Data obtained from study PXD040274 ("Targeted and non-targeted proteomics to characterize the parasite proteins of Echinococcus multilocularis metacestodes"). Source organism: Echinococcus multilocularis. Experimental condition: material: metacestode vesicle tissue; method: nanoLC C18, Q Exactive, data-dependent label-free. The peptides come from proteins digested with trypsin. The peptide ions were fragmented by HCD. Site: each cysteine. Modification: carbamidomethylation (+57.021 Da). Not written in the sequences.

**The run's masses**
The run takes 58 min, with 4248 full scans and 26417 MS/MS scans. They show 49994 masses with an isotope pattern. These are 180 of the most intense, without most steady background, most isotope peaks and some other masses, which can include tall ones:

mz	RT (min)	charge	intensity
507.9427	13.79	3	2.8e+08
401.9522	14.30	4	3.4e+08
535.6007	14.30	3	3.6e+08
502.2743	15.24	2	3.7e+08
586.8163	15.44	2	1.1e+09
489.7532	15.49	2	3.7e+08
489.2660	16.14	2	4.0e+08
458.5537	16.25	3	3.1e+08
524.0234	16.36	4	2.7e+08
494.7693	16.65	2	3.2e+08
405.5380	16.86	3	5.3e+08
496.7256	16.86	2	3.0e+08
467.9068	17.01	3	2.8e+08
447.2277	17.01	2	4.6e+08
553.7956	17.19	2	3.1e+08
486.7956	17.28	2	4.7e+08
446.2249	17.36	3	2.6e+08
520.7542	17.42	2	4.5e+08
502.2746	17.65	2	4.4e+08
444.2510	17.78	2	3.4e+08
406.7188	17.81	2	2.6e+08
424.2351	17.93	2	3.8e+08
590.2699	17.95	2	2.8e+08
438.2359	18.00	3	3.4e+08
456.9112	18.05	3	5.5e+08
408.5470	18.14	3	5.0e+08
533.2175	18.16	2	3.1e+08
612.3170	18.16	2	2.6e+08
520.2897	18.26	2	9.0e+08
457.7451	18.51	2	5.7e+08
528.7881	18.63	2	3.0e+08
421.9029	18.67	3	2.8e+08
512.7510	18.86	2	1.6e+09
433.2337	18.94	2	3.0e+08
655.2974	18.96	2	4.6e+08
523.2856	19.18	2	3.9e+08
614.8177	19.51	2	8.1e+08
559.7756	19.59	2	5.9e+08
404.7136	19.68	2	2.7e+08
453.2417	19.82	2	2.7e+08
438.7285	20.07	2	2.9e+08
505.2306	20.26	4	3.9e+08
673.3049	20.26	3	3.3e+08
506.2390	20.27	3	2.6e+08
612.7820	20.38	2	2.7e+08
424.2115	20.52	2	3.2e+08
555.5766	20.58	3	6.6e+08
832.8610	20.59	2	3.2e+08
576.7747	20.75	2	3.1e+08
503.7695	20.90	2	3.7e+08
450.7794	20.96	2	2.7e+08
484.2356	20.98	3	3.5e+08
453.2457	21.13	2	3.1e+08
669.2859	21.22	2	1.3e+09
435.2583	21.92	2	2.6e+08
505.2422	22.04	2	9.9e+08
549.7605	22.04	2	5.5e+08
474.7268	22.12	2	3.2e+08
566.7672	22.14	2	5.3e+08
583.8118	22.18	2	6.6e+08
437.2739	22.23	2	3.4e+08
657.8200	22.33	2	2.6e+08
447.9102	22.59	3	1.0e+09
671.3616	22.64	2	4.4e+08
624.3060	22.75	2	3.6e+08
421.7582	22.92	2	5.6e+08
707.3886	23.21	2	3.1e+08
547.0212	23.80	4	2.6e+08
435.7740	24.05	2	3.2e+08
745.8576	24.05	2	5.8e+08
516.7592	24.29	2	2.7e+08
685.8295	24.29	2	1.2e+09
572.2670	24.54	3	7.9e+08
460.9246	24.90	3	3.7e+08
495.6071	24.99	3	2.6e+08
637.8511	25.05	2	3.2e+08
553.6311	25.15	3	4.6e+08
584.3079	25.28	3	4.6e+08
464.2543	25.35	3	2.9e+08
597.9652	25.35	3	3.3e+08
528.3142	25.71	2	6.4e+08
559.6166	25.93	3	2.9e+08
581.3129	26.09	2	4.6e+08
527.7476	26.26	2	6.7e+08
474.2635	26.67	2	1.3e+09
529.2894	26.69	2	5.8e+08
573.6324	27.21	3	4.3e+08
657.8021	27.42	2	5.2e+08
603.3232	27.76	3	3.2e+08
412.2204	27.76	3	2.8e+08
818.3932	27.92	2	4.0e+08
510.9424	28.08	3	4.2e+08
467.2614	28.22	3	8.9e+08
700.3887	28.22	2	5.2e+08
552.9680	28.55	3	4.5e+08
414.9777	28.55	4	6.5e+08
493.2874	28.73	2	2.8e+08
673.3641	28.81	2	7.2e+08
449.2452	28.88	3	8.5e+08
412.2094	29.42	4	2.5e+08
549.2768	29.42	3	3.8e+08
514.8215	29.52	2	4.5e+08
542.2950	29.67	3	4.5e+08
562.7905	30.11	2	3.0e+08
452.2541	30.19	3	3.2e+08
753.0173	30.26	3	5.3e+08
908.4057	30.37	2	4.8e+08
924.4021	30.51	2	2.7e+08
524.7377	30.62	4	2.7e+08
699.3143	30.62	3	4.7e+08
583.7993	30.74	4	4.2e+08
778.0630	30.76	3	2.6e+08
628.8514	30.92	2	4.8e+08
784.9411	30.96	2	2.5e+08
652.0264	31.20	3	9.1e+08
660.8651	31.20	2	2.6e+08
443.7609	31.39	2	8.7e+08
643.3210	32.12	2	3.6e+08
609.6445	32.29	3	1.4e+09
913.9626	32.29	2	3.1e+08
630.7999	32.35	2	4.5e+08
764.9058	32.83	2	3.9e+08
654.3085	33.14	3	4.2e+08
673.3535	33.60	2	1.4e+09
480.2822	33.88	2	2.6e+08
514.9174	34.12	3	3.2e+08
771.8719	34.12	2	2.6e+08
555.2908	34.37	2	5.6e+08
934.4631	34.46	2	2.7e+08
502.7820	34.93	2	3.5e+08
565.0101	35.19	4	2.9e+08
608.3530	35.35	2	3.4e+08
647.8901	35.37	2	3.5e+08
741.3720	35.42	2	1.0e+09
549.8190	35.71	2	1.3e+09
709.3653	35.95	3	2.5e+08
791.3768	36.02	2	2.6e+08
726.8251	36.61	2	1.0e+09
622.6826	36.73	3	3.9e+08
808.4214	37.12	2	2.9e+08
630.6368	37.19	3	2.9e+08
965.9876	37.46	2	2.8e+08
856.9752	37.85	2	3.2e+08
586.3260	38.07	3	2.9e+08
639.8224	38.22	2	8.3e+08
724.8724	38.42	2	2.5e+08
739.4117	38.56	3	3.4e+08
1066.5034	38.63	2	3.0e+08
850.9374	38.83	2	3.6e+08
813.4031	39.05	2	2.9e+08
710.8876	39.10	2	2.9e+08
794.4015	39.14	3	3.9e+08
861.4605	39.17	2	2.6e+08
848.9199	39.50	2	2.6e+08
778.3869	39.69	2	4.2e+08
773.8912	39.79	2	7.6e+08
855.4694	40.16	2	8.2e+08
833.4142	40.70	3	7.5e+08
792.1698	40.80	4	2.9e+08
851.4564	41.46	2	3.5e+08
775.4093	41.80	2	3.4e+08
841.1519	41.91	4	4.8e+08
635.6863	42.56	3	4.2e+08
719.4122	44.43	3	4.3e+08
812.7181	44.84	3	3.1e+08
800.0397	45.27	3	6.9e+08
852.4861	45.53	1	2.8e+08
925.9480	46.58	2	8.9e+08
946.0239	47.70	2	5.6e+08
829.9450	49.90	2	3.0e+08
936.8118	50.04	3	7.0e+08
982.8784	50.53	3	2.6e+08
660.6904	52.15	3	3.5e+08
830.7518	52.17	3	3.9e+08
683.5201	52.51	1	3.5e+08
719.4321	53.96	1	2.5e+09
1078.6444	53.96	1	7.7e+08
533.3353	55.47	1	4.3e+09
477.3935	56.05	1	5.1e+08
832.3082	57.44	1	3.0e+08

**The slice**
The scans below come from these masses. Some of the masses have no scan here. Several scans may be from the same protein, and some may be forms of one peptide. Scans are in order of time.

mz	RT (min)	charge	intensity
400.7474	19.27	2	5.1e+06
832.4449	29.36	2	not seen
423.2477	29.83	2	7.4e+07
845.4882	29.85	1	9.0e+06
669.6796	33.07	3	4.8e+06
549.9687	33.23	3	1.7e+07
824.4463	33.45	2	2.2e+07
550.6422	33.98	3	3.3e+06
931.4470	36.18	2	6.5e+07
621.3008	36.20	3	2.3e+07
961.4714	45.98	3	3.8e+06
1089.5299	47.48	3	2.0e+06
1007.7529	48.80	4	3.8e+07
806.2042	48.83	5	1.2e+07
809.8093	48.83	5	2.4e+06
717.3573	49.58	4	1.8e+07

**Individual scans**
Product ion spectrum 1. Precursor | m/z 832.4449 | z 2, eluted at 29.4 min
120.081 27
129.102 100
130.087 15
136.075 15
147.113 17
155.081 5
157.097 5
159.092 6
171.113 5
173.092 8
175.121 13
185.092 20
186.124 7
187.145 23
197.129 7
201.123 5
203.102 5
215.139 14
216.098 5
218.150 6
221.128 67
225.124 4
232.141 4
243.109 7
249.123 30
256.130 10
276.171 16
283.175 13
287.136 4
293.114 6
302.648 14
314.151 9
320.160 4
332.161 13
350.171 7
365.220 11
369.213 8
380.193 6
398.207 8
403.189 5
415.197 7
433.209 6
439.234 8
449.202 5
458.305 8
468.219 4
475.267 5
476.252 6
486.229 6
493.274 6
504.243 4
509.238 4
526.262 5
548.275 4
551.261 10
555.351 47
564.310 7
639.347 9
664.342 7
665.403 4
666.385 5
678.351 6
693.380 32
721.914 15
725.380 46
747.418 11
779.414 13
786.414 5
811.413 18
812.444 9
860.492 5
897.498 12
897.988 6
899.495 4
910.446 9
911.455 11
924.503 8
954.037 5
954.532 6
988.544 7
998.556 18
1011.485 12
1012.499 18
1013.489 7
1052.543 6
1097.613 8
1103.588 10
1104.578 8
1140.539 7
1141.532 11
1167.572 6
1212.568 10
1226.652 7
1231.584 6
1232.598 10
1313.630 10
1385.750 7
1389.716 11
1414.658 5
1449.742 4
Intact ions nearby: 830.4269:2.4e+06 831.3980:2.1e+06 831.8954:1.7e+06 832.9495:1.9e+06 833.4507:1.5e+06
Peak identities:
- y1, 175.121
- y2, 232.141
- y5, 551.261
- y6, 664.342
- y7, 811.413
- y8, 924.503
- y9, 1052.543
- y10, 1167.572
- y13, 1449.742
- y13^2+, 725.380
- b2, 215.139
- b4, 369.213
- y7-CH4SO, 747.418
- y10-CH4SO, 1103.588
- y11-H2O^2+, 639.347
- y13-CH4SO, 1385.750
- y13-CH4SO^2+, 693.380
- b2-H2O, 197.129
- a2, 187.145
- Imm-F, 120.081
Top hit: TIPGKDQLFITAM(+15.99)GR
P(correct): 99%
Close rivals: none
Probably co-isolated: FKYEVSVEQPPTIK, 2+, precursor 832.95. Ions: y1 147.113, b2 276.171, b3 439.234, y5 555.351, y9 998.556, y10 1097.613

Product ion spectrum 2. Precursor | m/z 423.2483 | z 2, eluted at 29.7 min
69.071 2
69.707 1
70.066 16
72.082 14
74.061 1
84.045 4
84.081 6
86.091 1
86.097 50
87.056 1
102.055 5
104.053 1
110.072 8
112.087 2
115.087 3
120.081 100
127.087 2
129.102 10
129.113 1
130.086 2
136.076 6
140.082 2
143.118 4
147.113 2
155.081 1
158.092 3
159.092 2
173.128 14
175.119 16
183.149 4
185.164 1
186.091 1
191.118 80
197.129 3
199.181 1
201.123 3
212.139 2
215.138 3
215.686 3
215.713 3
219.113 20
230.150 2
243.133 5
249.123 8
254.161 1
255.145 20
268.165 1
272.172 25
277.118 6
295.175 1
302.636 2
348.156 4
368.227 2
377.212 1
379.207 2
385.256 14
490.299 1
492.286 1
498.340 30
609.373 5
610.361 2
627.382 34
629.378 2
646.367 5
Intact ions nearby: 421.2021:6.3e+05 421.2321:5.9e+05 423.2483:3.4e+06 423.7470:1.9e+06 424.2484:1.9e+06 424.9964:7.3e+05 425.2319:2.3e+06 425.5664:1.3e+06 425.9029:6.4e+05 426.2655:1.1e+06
Peak identities:
- y1, 175.119
- y2, 272.172
- y3, 385.256
- y4, 498.340
- y5, 627.382
- b2, 219.113
- b3, 348.156
- y1-NH3, 158.092
- y2-H2O, 254.161
- y2-NH3, 255.145
- y3-NH3, 368.227
- y5-H2O, 609.373
- y5-NH3, 610.361
- a2, 191.118
- internal EI-CO, 215.138
- internal EI, 243.133
- internal FE-CO, 249.123
- internal FE, 277.118
- Imm-P, 70.066
- Imm-E-H2O, 84.045
- Imm-L/I, 86.097
- Imm-E, 102.055
- Imm-R-NH3, 112.087
- Imm-F, 120.081
- Imm-R, 129.113
Top hit: AFEIIPR
P(correct): 99%
Close rivals: none

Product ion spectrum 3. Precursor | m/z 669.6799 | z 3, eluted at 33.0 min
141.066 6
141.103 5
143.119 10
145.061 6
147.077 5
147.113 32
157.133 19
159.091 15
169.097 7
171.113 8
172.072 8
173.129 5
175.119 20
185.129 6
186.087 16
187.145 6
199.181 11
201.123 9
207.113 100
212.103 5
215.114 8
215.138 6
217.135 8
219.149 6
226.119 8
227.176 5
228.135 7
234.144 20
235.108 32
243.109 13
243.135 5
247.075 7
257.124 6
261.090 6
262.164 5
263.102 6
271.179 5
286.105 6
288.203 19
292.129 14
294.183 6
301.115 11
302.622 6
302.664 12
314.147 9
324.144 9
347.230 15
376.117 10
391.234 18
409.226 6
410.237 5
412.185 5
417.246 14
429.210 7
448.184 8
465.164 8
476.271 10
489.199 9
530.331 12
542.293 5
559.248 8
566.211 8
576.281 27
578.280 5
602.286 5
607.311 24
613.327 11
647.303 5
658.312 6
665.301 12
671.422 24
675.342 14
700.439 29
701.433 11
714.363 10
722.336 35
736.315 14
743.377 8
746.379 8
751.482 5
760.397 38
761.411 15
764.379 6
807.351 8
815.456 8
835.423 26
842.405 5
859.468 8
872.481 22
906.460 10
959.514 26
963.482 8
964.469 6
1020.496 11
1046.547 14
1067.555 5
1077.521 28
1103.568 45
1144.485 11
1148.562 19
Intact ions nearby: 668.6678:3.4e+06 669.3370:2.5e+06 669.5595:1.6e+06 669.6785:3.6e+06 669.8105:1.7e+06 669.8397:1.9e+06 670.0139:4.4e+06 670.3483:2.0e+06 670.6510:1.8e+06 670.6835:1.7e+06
Peak identities:
- y1, 147.113
- y2, 234.144
- y3, 347.230
- y4, 476.271
- y5, 607.311
- y6, 722.336
- y7, 835.423
- y8, 906.460
- y9, 963.482
- y10, 1020.496
- y11, 1077.521
- y12, 1148.562
- b2, 185.129
- b5, 542.293
- b6, 613.327
- b7, 760.397
- b8, 859.468
- b4-NH3, 410.237
- b7-NH3, 743.377
- a2, 157.133
- internal GGG, 172.072
- internal AGG, 186.087
- internal VAG, 228.135
- internal AGGG, 243.109
- internal NDA, 301.115
- internal DME, 376.117
- internal KNDA, 429.210
- internal NDAF, 448.184
- internal IDME, 489.199
Top hit: AIKNDAFVAGGGAIDMELSK
P(correct): 99%
Close rivals: none

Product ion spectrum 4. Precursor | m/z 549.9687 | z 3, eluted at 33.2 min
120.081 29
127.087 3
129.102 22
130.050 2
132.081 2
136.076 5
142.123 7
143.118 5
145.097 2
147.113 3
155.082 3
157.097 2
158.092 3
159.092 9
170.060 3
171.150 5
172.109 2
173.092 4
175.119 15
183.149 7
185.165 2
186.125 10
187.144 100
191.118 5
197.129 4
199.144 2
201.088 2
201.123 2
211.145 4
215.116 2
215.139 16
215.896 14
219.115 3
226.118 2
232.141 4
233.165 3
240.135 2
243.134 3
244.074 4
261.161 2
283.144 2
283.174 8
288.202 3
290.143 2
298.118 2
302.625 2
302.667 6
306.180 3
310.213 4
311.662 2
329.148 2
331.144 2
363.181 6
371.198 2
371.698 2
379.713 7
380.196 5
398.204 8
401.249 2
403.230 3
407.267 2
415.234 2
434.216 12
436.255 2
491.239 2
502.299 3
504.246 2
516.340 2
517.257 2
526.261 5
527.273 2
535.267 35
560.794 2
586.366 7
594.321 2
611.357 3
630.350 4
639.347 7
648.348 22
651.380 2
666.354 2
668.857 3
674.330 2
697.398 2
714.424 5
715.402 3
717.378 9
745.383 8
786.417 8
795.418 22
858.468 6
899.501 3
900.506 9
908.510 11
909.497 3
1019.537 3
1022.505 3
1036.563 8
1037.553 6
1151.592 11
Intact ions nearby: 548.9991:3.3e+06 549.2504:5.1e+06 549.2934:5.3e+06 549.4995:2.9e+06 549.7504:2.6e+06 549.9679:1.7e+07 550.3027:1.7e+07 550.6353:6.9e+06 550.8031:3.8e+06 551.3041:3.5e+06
Compared with scan 1, the neutral mass is about 15.99 Da lighter. The peaks in common include that scan's b2, y1 and y2. Moved by the same mass: that scan's y5 to 535.267, y6 to 648.348, y7 to 795.418, y8 to 908.510, y9 to 1036.563.
Peak identities:
- y1, 175.119
- y2, 232.141
- y3, 363.181
- y4, 434.216
- y5, 535.267
- y6, 648.348
- y7, 795.418
- y8, 908.510
- y9, 1036.563
- y10, 1151.592
- y12^2+, 668.857
- y13^2+, 717.378
- b2, 215.139
- y1-NH3, 158.092
- y2-NH3, 215.116
- y5-H2O, 517.257
- y9-NH3, 1019.537
- b2-H2O, 197.129
- b6-H2O, 594.321
- a2, 187.144
- internal PG-CO, 127.087
- internal TA-CO, 145.097
- internal PG, 155.082
- internal TA, 173.092
- internal IP-CO, 183.149
- internal GK, 186.125
- internal IP, 211.145
- internal LF-CO, 233.165
- internal LF, 261.161
- internal PGK, 283.174
- internal PGKD, 398.204
- internal DQLF, 504.246
- internal PGKDQ, 526.261
- internal PGKDQL, 639.347
- Imm-F, 120.081
Top hit: TIPGKDQLFITAMGR
P(correct): 99%
Close rivals: none
Probably co-isolated: ELIDQVLDR, 2+, precursor 550.80. Ions: b2 243.134, y3 403.230, y4 502.299, y6 745.383, y7 858.468

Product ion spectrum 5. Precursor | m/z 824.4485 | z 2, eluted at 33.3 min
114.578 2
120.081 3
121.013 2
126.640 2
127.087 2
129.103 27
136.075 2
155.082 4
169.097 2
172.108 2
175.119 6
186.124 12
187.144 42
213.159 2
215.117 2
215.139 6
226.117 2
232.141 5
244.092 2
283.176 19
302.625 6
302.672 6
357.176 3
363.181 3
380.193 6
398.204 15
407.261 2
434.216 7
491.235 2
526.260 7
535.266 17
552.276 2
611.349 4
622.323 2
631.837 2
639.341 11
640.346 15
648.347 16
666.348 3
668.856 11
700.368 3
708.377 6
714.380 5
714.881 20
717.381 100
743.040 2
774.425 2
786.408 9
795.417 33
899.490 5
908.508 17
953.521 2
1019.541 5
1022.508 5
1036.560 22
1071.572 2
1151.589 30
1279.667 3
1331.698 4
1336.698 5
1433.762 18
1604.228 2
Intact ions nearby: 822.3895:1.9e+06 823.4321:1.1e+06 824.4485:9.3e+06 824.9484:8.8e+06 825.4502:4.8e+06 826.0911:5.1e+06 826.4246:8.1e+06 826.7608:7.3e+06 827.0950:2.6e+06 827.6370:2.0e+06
Same neutral mass as scan 4, at another charge and at about the same time. Shared peaks include that scan's y5, y6, y7, y8, y9, y10, y12^2+ and y13^2+.
Peak identities:
- y1, 175.119
- y2, 232.141
- y3, 363.181
- y4, 434.216
- y5, 535.266
- y6, 648.347
- y7, 795.417
- y8, 908.508
- y9, 1036.560
- y10, 1151.589
- y11^2+, 640.346
- y12, 1336.698
- y12^2+, 668.856
- y13, 1433.762
- y13^2+, 717.381
- b2, 215.139
- y2-NH3, 215.117
- y9-NH3, 1019.541
- y11-NH3^2+, 631.837
- y13-H2O^2+, 708.377
- b13-NH3^2+, 700.368
- a2, 187.144
- internal PG-CO, 127.087
- internal PG, 155.082
- internal GK, 186.124
- internal DQ, 244.092
- internal PGK, 283.176
- internal DQL, 357.176
- internal PGKD, 398.204
- internal PGKDQ, 526.260
- Imm-F, 120.081
Top hit: TIPGKDQLFITAMGR
P(correct): 99%
Close rivals: none

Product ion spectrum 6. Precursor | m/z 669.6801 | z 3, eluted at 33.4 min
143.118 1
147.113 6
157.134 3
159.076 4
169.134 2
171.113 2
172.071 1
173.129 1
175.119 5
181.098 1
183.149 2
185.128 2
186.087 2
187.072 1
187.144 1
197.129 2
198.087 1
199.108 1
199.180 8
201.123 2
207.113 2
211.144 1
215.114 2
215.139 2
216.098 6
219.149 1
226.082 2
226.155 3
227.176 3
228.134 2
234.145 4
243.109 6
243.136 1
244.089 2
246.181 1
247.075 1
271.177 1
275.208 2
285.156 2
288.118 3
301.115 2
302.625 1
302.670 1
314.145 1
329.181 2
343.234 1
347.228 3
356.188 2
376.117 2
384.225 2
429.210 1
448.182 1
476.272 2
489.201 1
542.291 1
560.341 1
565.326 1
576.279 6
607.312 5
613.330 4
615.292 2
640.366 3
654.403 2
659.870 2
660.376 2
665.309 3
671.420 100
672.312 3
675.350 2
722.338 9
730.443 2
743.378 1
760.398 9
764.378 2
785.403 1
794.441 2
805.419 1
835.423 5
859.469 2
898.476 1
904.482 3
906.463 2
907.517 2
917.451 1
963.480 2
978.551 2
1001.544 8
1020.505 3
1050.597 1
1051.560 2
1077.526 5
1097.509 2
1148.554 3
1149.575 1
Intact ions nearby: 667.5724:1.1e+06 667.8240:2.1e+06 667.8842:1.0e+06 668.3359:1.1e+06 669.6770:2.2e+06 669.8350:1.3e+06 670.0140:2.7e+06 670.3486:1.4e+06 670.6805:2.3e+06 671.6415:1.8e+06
The same precursor as scan 3 and at about the same time. The peaks in common include that scan's y5, y6, y7, y8, y9, y10, y11 and y12.
Peak identities:
- y1, 147.113
- y2, 234.145
- y3, 347.228
- y4, 476.272
- y5, 607.312
- y6, 722.338
- y7, 835.423
- y8, 906.463
- y9, 963.480
- y10, 1020.505
- y11, 1077.526
- y12, 1148.554
- b2, 185.128
- b5, 542.291
- b6, 613.330
- b7, 760.398
- b8, 859.469
- b7-NH3, 743.378
- a2, 157.134
- internal GGG, 172.071
- internal AGG, 186.087
- internal VAG, 228.134
- internal AGGG, 243.109
- internal VAGG, 285.156
- internal NDA, 301.115
- internal DME, 376.117
- internal KNDA, 429.210
- internal NDAF, 448.182
- internal IDME, 489.201
Top hit: AIKNDAFVAGGGAIDMELSK
P(correct): 99%
Close rivals: none

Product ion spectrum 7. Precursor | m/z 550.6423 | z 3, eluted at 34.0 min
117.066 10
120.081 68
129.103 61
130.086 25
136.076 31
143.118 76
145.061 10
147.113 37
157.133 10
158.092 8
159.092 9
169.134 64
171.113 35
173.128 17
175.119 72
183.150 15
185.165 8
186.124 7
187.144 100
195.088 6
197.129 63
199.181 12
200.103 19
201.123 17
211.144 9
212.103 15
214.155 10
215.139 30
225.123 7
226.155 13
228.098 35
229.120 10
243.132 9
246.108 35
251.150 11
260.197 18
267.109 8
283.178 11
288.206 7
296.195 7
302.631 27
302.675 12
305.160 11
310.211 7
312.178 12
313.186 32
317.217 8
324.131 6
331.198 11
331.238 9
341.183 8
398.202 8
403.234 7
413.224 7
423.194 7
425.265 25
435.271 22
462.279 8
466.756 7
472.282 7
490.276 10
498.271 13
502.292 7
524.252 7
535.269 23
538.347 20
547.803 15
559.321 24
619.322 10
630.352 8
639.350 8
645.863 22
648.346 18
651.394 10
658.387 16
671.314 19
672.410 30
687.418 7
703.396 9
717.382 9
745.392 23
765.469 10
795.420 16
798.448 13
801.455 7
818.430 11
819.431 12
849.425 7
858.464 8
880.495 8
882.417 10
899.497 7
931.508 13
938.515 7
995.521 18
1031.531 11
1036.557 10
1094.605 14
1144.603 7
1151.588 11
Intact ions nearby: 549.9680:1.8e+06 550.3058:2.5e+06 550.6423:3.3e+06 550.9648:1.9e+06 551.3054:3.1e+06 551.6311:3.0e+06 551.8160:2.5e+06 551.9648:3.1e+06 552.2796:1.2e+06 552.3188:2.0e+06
Peak identities:
- y1, 175.119
- y5, 535.269
- y6, 648.346
- y7, 795.420
- y9, 1036.557
- y10, 1151.588
- y13^2+, 717.382
- b2, 215.139
- y1-NH3, 158.092
- b2-H2O, 197.129
- a2, 187.144
- internal PGK, 283.178
- internal PGKD, 398.202
- internal PGKDQL, 639.350
- Imm-F, 120.081
Top hit: TIPGKDQLFITAMGR as its M+2 isotope
P(correct): 90%
Close rivals: none

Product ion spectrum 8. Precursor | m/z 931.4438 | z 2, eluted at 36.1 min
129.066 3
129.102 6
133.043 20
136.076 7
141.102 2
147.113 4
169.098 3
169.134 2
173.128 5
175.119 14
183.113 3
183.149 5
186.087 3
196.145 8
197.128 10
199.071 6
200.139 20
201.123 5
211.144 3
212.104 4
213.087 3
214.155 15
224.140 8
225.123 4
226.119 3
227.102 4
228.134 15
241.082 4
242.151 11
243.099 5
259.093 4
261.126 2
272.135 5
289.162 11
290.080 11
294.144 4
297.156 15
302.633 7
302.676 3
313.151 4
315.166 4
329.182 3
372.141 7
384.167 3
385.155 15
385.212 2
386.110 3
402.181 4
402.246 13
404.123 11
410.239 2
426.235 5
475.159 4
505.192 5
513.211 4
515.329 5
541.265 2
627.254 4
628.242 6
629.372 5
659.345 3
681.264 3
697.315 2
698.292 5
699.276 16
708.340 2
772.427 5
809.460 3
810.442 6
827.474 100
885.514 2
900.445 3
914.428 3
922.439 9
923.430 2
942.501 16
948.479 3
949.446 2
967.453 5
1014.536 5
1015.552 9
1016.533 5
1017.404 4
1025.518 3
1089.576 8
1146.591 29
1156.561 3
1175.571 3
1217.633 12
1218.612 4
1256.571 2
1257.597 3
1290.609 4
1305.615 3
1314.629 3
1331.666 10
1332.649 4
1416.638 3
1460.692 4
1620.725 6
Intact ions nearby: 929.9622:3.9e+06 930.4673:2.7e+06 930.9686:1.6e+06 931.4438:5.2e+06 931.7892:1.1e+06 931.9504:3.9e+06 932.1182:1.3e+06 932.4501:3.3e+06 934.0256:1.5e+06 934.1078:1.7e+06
Peak identities:
- y1, 175.119
- y2, 289.162
- y3, 402.246
- y4, 515.329
- y5, 629.372
- y7, 827.474
- y8, 942.501
- y9, 1089.576
- y10, 1146.591
- y11, 1217.633
- y12, 1331.666
- b2, 242.151
- b3, 402.181
- y2-NH3, 272.135
- y7-H2O, 809.460
- y7-NH3, 810.442
- b2-H2O, 224.140
- b2-NH3, 225.123
- b3-H2O, 384.167
- b3-NH3, 385.155
- b4-H2O, 513.211
- b5-H2O, 627.254
- b5-NH3, 628.242
- b6-H2O, 698.292
- b6-NH3, 699.276
- b9-H2O, 1017.404
- a2, 214.155
- p-H2O^2+, 922.439
- internal AG, 129.066
- internal NA, 186.087
- internal NI-CO, 200.139
- internal DP, 213.087
- internal NI, 228.134
- internal CE, 290.080
- internal PTN, 313.151
- internal TNI, 329.182
- internal CEN-H2O, 386.110
- internal CEN, 404.123
- internal PTNI, 426.235
- internal CENA, 475.159
- Imm-C(cam), 133.043
Top hit: QLCENAGFDPTNILNR
P(correct): 99%
Close rivals: none

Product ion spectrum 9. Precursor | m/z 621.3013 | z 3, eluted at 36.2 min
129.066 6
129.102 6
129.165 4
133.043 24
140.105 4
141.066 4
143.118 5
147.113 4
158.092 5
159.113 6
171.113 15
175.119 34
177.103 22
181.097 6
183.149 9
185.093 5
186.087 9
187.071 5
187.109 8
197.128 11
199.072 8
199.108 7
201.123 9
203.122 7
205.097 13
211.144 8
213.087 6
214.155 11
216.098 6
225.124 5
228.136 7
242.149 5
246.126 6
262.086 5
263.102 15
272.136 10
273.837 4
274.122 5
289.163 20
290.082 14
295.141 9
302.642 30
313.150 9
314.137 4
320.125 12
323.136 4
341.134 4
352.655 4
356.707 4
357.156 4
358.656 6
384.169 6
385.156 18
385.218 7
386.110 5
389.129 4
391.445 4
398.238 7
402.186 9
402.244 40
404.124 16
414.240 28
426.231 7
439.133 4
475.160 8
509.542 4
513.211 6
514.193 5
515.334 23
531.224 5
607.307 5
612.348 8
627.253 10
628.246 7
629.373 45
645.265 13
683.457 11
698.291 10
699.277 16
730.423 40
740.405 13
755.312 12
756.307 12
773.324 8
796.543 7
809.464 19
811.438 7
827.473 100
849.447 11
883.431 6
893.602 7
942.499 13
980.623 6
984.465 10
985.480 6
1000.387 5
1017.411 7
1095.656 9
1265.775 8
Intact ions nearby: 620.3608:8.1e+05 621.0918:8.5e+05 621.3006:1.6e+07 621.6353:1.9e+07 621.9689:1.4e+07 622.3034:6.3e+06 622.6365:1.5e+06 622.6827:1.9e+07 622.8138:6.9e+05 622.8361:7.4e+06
The same neutral mass as scan 8, at another charge and at about the same time. Recurring here: scan 8's b3, y1, y2, y3, y4, y5, y7 and y8.
Peak identities:
- y1, 175.119
- y2, 289.163
- y3, 402.244
- y4, 515.334
- y5, 629.373
- y6, 730.423
- y7, 827.473
- y7^2+, 414.240
- y8, 942.499
- b2, 242.149
- b3, 402.186
- b4, 531.224
- b5, 645.265
- b7, 773.324
- y1-NH3, 158.092
- y2-NH3, 272.136
- y3-NH3, 385.218
- y5-NH3, 612.348
- y6-H2O^2+, 356.707
- y7-H2O, 809.464
- b2-NH3, 225.124
- b3-H2O, 384.169
- b3-NH3, 385.156
- b4-H2O, 513.211
- b4-NH3, 514.193
- b5-H2O, 627.253
- b5-NH3, 628.246
- b6-H2O, 698.291
- b6-NH3, 699.277
- b7-H2O, 755.312
- b7-NH3, 756.307
- b9-H2O, 1017.411
- a2, 214.155
- internal AG, 129.066
- internal PT-CO, 171.113
- internal GF-CO, 177.103
- internal PT-H2O, 181.097
- internal DP-CO, 185.093
- internal NA, 186.087
- internal PT, 199.108
- internal GF, 205.097
- internal DP, 213.087
- internal TN, 216.098
- internal NI, 228.136
- internal LC-CO, 246.126
- internal CE-CO, 262.086
- internal FD, 263.102
- internal LC, 274.122
- internal CE, 290.082
- internal PTN-H2O, 295.141
- internal PTN, 313.150
- internal DPT, 314.137
- internal GFD, 320.125
- internal CEN-H2O, 386.110
- internal CEN, 404.124
- internal PTNI, 426.231
- internal CENA, 475.160
- Imm-C(cam), 133.043
Top hit: QLCENAGFDPTNILNR
P(correct): 99%
Close rivals: none

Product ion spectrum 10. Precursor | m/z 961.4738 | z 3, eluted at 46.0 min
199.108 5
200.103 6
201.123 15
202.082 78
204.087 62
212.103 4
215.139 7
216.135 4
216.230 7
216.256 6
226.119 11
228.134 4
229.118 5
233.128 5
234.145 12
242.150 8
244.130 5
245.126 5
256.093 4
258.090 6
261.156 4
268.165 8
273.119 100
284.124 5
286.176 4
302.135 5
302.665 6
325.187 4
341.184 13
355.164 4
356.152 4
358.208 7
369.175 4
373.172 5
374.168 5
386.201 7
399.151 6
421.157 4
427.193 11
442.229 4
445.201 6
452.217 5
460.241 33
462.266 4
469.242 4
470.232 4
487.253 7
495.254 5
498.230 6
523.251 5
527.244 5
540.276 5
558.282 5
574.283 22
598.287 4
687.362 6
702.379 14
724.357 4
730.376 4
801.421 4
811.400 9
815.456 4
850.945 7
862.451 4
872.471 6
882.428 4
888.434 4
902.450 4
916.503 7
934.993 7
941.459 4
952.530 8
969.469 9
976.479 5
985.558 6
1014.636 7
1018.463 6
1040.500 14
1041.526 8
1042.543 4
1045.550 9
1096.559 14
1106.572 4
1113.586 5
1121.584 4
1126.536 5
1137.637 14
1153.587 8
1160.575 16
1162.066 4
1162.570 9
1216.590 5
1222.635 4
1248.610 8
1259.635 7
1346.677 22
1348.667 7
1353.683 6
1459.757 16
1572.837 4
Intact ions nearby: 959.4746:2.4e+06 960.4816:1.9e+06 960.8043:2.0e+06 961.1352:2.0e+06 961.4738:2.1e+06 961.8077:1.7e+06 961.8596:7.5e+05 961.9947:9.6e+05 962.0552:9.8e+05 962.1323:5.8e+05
Peak identities:
- y2, 234.145
- y4, 460.241
- y5, 574.283
- y6, 702.379
- y7, 815.456
- y8, 916.503
- y9, 1045.550
- y10, 1160.575
- y11, 1259.635
- y12, 1346.677
- y13, 1459.757
- y14, 1572.837
- y20^2+, 1126.536
- y21^2+, 1162.066
- b2, 202.082
- b3, 273.119
- b4, 386.201
- b5, 487.253
- b6, 558.282
- b8, 730.376
- y2-H2O, 216.135
- y4-H2O, 442.229
- b3-NH3, 256.093
- b4-NH3, 369.175
- b5-H2O, 469.242
- b5-NH3, 470.232
- b6-H2O, 540.276
- a3, 245.126
- a4, 358.208
- internal LS, 201.123
- internal NP, 212.103
- internal IT, 215.139
- internal TAA-H2O, 226.119
- internal TAA, 244.130
- internal AIT-H2O, 268.165
- internal ATE-H2O, 284.124
- internal AIT, 286.176
- internal ATE, 302.135
- internal AATE, 373.172
- internal CM(+15.99)I, 421.157
- y21^2+ M+1, 1162.570
Top hit: SNAITAATEAACM(+15.99)ILSVDETIKNPESK as its M+2 isotope
P(correct): 99%
Close rivals: none

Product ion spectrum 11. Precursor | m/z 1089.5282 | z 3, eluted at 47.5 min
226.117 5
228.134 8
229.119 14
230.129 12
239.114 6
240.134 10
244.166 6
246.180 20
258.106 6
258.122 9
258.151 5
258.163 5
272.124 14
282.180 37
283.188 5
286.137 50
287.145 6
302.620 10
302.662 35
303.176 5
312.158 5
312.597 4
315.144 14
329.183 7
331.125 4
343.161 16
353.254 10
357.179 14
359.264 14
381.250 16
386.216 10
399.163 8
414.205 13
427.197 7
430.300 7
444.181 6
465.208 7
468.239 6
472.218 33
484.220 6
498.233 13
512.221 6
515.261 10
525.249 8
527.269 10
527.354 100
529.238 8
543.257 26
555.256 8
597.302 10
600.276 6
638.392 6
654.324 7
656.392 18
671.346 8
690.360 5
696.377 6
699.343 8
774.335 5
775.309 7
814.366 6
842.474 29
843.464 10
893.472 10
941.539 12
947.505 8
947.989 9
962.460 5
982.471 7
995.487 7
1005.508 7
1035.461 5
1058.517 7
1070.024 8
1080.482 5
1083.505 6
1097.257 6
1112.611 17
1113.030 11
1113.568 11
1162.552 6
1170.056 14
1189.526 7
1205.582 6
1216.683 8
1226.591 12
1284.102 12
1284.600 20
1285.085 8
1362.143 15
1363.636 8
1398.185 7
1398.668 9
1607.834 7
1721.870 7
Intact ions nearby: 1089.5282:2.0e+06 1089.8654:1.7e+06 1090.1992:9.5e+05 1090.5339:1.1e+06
Peak identities:
- y2, 246.180
- y3, 359.264
- y4, 430.300
- y5, 527.354
- y6, 656.392
- y7, 842.474
- y8, 941.539
- y10, 1216.683
- y14, 1721.870
- y16^2+, 947.505
- y19^2+, 1113.030
- y20^2+, 1170.056
- y21^2+, 1226.591
- y22^2+, 1284.102
- y24^2+, 1362.143
- b3, 286.137
- b4, 472.218
- b5, 543.257
- b6, 600.276
- b7, 699.343
- b8, 814.366
- y6-H2O, 638.392
- b5-H2O, 525.249
- b20-H2O^2+, 1080.482
- a5, 515.261
- a7, 671.346
- p-NH3^3+, 1083.505
- internal IN, 228.134
- internal EV, 229.119
- internal WA-CO, 230.129
- internal WA, 258.122
- internal GVD, 272.124
- internal PAL, 282.180
- internal WAG, 315.144
- internal NSE, 331.125
- internal DIN, 343.161
- internal PALV, 381.250
- y22^2+ M+1, 1284.600
Top hit: GEVWAGVDINSEDTADNFEKFVWEPALVK as its M+1 isotope
P(correct): 99%
Close rivals: none

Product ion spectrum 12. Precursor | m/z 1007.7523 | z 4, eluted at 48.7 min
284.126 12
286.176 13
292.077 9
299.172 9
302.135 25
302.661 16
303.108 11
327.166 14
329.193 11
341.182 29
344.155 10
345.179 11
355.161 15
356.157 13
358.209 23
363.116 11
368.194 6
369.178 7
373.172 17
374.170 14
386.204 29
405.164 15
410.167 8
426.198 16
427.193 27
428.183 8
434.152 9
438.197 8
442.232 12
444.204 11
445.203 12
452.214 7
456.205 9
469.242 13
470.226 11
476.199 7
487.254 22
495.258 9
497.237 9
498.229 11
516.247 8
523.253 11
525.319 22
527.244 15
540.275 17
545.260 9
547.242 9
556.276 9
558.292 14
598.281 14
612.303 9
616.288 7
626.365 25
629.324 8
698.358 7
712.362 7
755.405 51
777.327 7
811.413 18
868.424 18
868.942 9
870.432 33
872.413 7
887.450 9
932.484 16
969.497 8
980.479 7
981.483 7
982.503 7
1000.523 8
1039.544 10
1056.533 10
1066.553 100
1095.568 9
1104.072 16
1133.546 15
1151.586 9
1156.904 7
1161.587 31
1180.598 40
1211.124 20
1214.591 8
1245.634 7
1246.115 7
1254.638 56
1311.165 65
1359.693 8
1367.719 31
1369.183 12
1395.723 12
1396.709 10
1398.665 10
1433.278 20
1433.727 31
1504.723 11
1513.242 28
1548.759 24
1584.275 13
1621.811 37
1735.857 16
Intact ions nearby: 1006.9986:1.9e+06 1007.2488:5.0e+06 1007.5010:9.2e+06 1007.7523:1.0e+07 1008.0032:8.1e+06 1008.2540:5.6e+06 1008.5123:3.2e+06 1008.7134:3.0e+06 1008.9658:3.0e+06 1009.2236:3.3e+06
Peak identities:
- y3, 329.193
- y5, 525.319
- y6, 626.365
- y7, 755.405
- y8, 870.432
- y9, 969.497
- y10, 1066.553
- y11, 1180.598
- y13, 1395.723
- y13^2+, 698.358
- y15, 1621.811
- y15^2+, 811.413
- y16, 1735.857
- y16^2+, 868.424
- y17^2+, 932.484
- y19^2+, 1039.544
- y20^2+, 1104.072
- y21^2+, 1161.587
- y22^2+, 1211.124
- y23^2+, 1254.638
- y24^2+, 1311.165
- y25^2+, 1367.719
- y27^2+, 1513.242
- y28^2+, 1548.759
- y29^2+, 1584.275
- y29^3+, 1056.533
- y32^3+, 1156.904
- b4, 386.204
- b5, 487.254
- b6, 558.292
- b7, 629.324
- y20-NH3^2+, 1095.568
- y23-H2O^2+, 1245.634
- y23-NH3^2+, 1246.115
- y27-NH3^2+, 1504.723
- b4-H2O, 368.194
- b4-NH3, 369.178
- b5-H2O, 469.242
- b5-NH3, 470.226
- b6-H2O, 540.275
- b7-NH3, 612.303
- b8-H2O, 712.362
- a4, 358.209
- internal ATE-H2O, 284.126
- internal AIT, 286.176
- internal CM, 292.077
- internal NAI, 299.172
- internal ATE, 302.135
- internal ESK-H2O, 327.166
- internal ESK, 345.179
- internal ACM, 363.116
- internal AATE, 373.172
- internal CMI, 405.164
- internal NPVD, 426.198
- internal AACM, 434.152
- internal PESK, 442.232
- internal ACMI, 476.199
- internal PESKN, 556.276
Top hit: SNAITAATEAACMILSVDETIKNPESKNPVDETPVGPR as its M+2 isotope
P(correct): 99%
Close rivals: none

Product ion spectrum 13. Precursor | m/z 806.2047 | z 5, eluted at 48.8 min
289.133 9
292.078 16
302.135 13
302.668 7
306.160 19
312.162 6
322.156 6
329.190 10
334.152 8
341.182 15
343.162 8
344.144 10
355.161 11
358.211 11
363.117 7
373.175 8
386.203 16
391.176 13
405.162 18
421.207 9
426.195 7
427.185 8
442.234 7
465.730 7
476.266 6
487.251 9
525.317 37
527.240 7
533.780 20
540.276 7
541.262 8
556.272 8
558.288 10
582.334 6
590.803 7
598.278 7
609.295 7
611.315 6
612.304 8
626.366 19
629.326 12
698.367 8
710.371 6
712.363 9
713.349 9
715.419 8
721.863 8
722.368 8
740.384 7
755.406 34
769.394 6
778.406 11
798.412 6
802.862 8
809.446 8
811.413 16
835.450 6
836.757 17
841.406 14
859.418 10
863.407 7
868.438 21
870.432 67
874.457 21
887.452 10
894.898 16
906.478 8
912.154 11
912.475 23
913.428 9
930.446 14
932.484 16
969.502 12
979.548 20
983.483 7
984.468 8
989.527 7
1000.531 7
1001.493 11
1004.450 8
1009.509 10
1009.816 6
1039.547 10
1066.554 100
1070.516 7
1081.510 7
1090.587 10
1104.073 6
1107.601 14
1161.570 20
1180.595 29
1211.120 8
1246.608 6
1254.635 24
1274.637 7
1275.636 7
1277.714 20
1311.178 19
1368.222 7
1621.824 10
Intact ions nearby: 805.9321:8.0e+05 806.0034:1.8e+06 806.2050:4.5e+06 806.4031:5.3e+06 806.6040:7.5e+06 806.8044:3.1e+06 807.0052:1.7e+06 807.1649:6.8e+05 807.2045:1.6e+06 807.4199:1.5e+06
Peak identities:
- y3, 329.190
- y5, 525.317
- y6, 626.366
- y7, 755.406
- y8, 870.432
- y9, 969.502
- y10, 1066.554
- y10^2+, 533.780
- y11, 1180.595
- y11^2+, 590.803
- y13^2+, 698.367
- y15, 1621.824
- y15^2+, 811.413
- y16^2+, 868.438
- y17^2+, 932.484
- y19^2+, 1039.547
- y20^2+, 1104.073
- y21^2+, 1161.570
- y22^2+, 1211.120
- y23^2+, 1254.635
- y23^3+, 836.757
- y24^2+, 1311.178
- y24^3+, 874.457
- y25^3+, 912.154
- y36^3+, 1275.636
- b4, 386.203
- b5, 487.251
- b6, 558.288
- b7, 629.326
- b9, 859.418
- b10, 930.446
- b11, 1001.493
- y3-NH3, 312.162
- b6-H2O, 540.276
- b6-NH3, 541.262
- b7-H2O, 611.315
- b7-NH3, 612.304
- b8-H2O, 712.363
- b8-NH3, 713.349
- b9-H2O, 841.406
- b10-NH3, 913.428
- b11-H2O, 983.483
- b11-NH3, 984.468
- a4, 358.211
- internal CM, 292.078
- internal ATE, 302.135
- internal VDE, 344.144
- internal ACM, 363.117
- internal AATE, 373.175
- internal CMI, 405.162
- internal PESK, 442.234
- internal PESKN, 556.272
Top hit: SNAITAATEAACMILSVDETIKNPESKNPVDETPVGPR as its M+1 isotope
P(correct): 99%
Close rivals: none

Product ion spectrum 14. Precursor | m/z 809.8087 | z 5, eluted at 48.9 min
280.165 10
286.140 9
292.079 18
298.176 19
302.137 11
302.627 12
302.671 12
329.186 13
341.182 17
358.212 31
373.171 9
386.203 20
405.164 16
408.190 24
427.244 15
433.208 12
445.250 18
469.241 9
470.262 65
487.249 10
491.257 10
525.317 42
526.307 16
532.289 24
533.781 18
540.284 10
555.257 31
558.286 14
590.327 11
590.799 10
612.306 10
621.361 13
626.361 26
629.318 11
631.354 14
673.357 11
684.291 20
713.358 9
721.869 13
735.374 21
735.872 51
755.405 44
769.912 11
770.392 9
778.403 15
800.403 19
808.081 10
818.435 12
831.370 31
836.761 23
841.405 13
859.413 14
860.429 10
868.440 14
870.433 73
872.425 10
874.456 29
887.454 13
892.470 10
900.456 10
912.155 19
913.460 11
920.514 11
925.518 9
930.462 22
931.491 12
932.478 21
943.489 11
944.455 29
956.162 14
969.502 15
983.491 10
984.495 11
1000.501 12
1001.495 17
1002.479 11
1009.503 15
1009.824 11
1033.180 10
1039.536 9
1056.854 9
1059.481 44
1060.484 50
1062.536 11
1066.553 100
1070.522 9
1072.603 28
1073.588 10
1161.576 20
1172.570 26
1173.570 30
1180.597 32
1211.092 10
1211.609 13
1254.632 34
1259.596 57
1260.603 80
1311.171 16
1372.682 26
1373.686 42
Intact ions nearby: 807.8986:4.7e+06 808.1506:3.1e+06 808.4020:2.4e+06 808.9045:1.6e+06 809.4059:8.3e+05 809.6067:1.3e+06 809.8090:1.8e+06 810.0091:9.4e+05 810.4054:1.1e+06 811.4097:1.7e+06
Peak identities:
- y5, 525.317
- y6, 626.361
- y7, 755.405
- y8, 870.433
- y9, 969.502
- y10, 1066.553
- y10^2+, 533.781
- y11, 1180.597
- y11^2+, 590.799
- y16^2+, 868.440
- y17^2+, 932.478
- y19^2+, 1039.536
- y21^2+, 1161.576
- y23^2+, 1254.632
- y23^3+, 836.761
- y24^2+, 1311.171
- y24^3+, 874.456
- y25^3+, 912.155
- b4, 386.203
- b5, 487.249
- b6, 558.286
- b7, 629.318
- b9, 859.413
- b10, 930.462
- b11, 1001.495
- b23^2+, 1211.092
- b24^2+, 1259.596
- b5-H2O, 469.241
- b6-H2O, 540.284
- b7-NH3, 612.306
- b8-NH3, 713.358
- b9-H2O, 841.405
- b11-H2O, 983.491
- internal TPV-H2O, 280.165
- internal TPV, 298.176
- internal ATE, 302.137
- internal AATE, 373.171
- b11-H2O M+1, 984.495
Top hit: SNAITAATEAACM(+15.99)ILSVDETIKNPESKNPVDETPVGPR as its M+3 isotope
P(correct): 90%
Close rivals: none

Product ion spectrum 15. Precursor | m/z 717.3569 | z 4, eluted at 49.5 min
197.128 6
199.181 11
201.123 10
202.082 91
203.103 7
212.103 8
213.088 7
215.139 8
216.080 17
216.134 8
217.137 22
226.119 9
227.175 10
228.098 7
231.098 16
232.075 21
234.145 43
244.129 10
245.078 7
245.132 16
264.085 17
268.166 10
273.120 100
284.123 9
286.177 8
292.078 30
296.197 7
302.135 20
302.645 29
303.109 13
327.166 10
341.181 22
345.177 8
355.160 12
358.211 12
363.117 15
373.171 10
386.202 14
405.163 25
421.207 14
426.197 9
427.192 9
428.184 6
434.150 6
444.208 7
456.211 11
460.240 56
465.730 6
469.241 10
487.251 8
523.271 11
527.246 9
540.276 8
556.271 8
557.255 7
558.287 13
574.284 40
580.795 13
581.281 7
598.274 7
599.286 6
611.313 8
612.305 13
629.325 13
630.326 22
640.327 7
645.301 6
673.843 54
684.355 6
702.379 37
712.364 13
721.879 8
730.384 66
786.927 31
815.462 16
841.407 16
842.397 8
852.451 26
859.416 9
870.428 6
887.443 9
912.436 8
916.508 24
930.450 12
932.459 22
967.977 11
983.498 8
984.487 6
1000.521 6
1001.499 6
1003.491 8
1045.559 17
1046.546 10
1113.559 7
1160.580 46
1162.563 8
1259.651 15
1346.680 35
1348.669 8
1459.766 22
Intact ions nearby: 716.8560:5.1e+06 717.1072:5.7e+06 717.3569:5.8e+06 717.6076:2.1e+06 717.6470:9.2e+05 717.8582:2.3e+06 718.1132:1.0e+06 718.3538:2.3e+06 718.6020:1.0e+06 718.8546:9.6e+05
Peak identities:
- y2, 234.145
- y4, 460.240
- y5, 574.284
- y6, 702.379
- y7, 815.462
- y8, 916.508
- y9, 1045.559
- y10, 1160.580
- y10^2+, 580.795
- y11, 1259.651
- y11^2+, 630.326
- y12, 1346.680
- y12^2+, 673.843
- y13, 1459.766
- y14^2+, 786.927
- y15^2+, 852.451
- y16^2+, 932.459
- y17^2+, 967.977
- y18^2+, 1003.491
- b2, 202.082
- b3, 273.120
- b4, 386.202
- b5, 487.251
- b6, 558.287
- b7, 629.325
- b9, 859.416
- b10, 930.450
- b11, 1001.499
- y2-H2O, 216.134
- y3-H2O, 345.177
- y5-H2O, 556.271
- y5-NH3, 557.255
- y13-NH3^2+, 721.879
- b5-H2O, 469.241
- b6-H2O, 540.276
- b7-H2O, 611.313
- b7-NH3, 612.305
- b9-H2O, 841.407
- b9-NH3, 842.397
- b10-H2O, 912.436
- a4, 358.211
- internal IT-H2O, 197.128
- internal IL-CO, 199.181
- internal LS, 201.123
- internal TE-CO, 203.103
- internal NP, 212.103
- internal TE-H2O, 213.088
- internal IT, 215.139
- internal MI-CO, 217.137
- internal TAA-H2O, 226.119
- internal IL, 227.175
- internal TE, 231.098
- internal AC, 232.075
- internal TAA, 244.129
- internal DE, 245.078
- internal MI, 245.132
- internal CM-CO, 264.085
- internal AIT-H2O, 268.166
- internal ATE-H2O, 284.123
- internal AIT, 286.177
- internal CM, 292.078
- internal ATE, 302.135
- internal ACM, 363.117
- internal AATE, 373.171
- internal CMI, 405.163
- internal AACM, 434.150
Top hit: SNAITAATEAACMILSVDETIKNPESK as its M+2 isotope
P(correct): 99%
Close rivals: none

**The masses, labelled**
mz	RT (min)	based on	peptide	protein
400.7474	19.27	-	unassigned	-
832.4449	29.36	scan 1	TIPGKDQLFITAM(+15.99)GR	T-complex protein 1 subunit eta (A0A068Y841)
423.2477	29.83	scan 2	AFEIIPR	T-complex protein 1 subunit eta (A0A068Y841)
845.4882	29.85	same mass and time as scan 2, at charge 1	AFEIIPR	T-complex protein 1 subunit eta (A0A068Y841)
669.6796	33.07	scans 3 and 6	AIKNDAFVAGGGAIDMELSK	T-complex protein 1 subunit eta (A0A068Y841)
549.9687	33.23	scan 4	TIPGKDQLFITAMGR	T-complex protein 1 subunit eta (A0A068Y841)
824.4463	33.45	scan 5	TIPGKDQLFITAMGR	T-complex protein 1 subunit eta (A0A068Y841)
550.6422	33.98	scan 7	TIPGKDQLFITAMGR as its M+2 isotope	T-complex protein 1 subunit eta (A0A068Y841)
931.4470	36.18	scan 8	QLCENAGFDPTNILNR	T-complex protein 1 subunit eta (A0A068Y841)
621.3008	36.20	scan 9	QLCENAGFDPTNILNR	T-complex protein 1 subunit eta (A0A068Y841)
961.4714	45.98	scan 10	SNAITAATEAACM(+15.99)ILSVDETIKNPESK as its M+2 isotope	T-complex protein 1 subunit eta (A0A068Y841)
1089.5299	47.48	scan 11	GEVWAGVDINSEDTADNFEKFVWEPALVK as its M+1 isotope	T-complex protein 1 subunit eta (A0A068Y841)
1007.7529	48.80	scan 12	SNAITAATEAACMILSVDETIKNPESKNPVDETPVGPR as its M+2 isotope	T-complex protein 1 subunit eta (A0A068Y841)
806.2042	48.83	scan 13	SNAITAATEAACMILSVDETIKNPESKNPVDETPVGPR as its M+1 isotope	T-complex protein 1 subunit eta (A0A068Y841)
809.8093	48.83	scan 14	SNAITAATEAACM(+15.99)ILSVDETIKNPESKNPVDETPVGPR as its M+3 isotope	T-complex protein 1 subunit eta (A0A068Y841)
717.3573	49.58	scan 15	SNAITAATEAACMILSVDETIKNPESK as its M+2 isotope	T-complex protein 1 subunit eta (A0A068Y841)

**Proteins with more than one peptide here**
- Scans 1, 2, 3, 4, 5, 6, 7, 8, 9, 10, 11, 12, 13, 14 and 15: 7 peptides of T-complex protein 1 subunit eta (EmuJ_000576700, A0A068Y841). These scans cover residues 399-418, 426-463 and 471-537 of its 550 residues.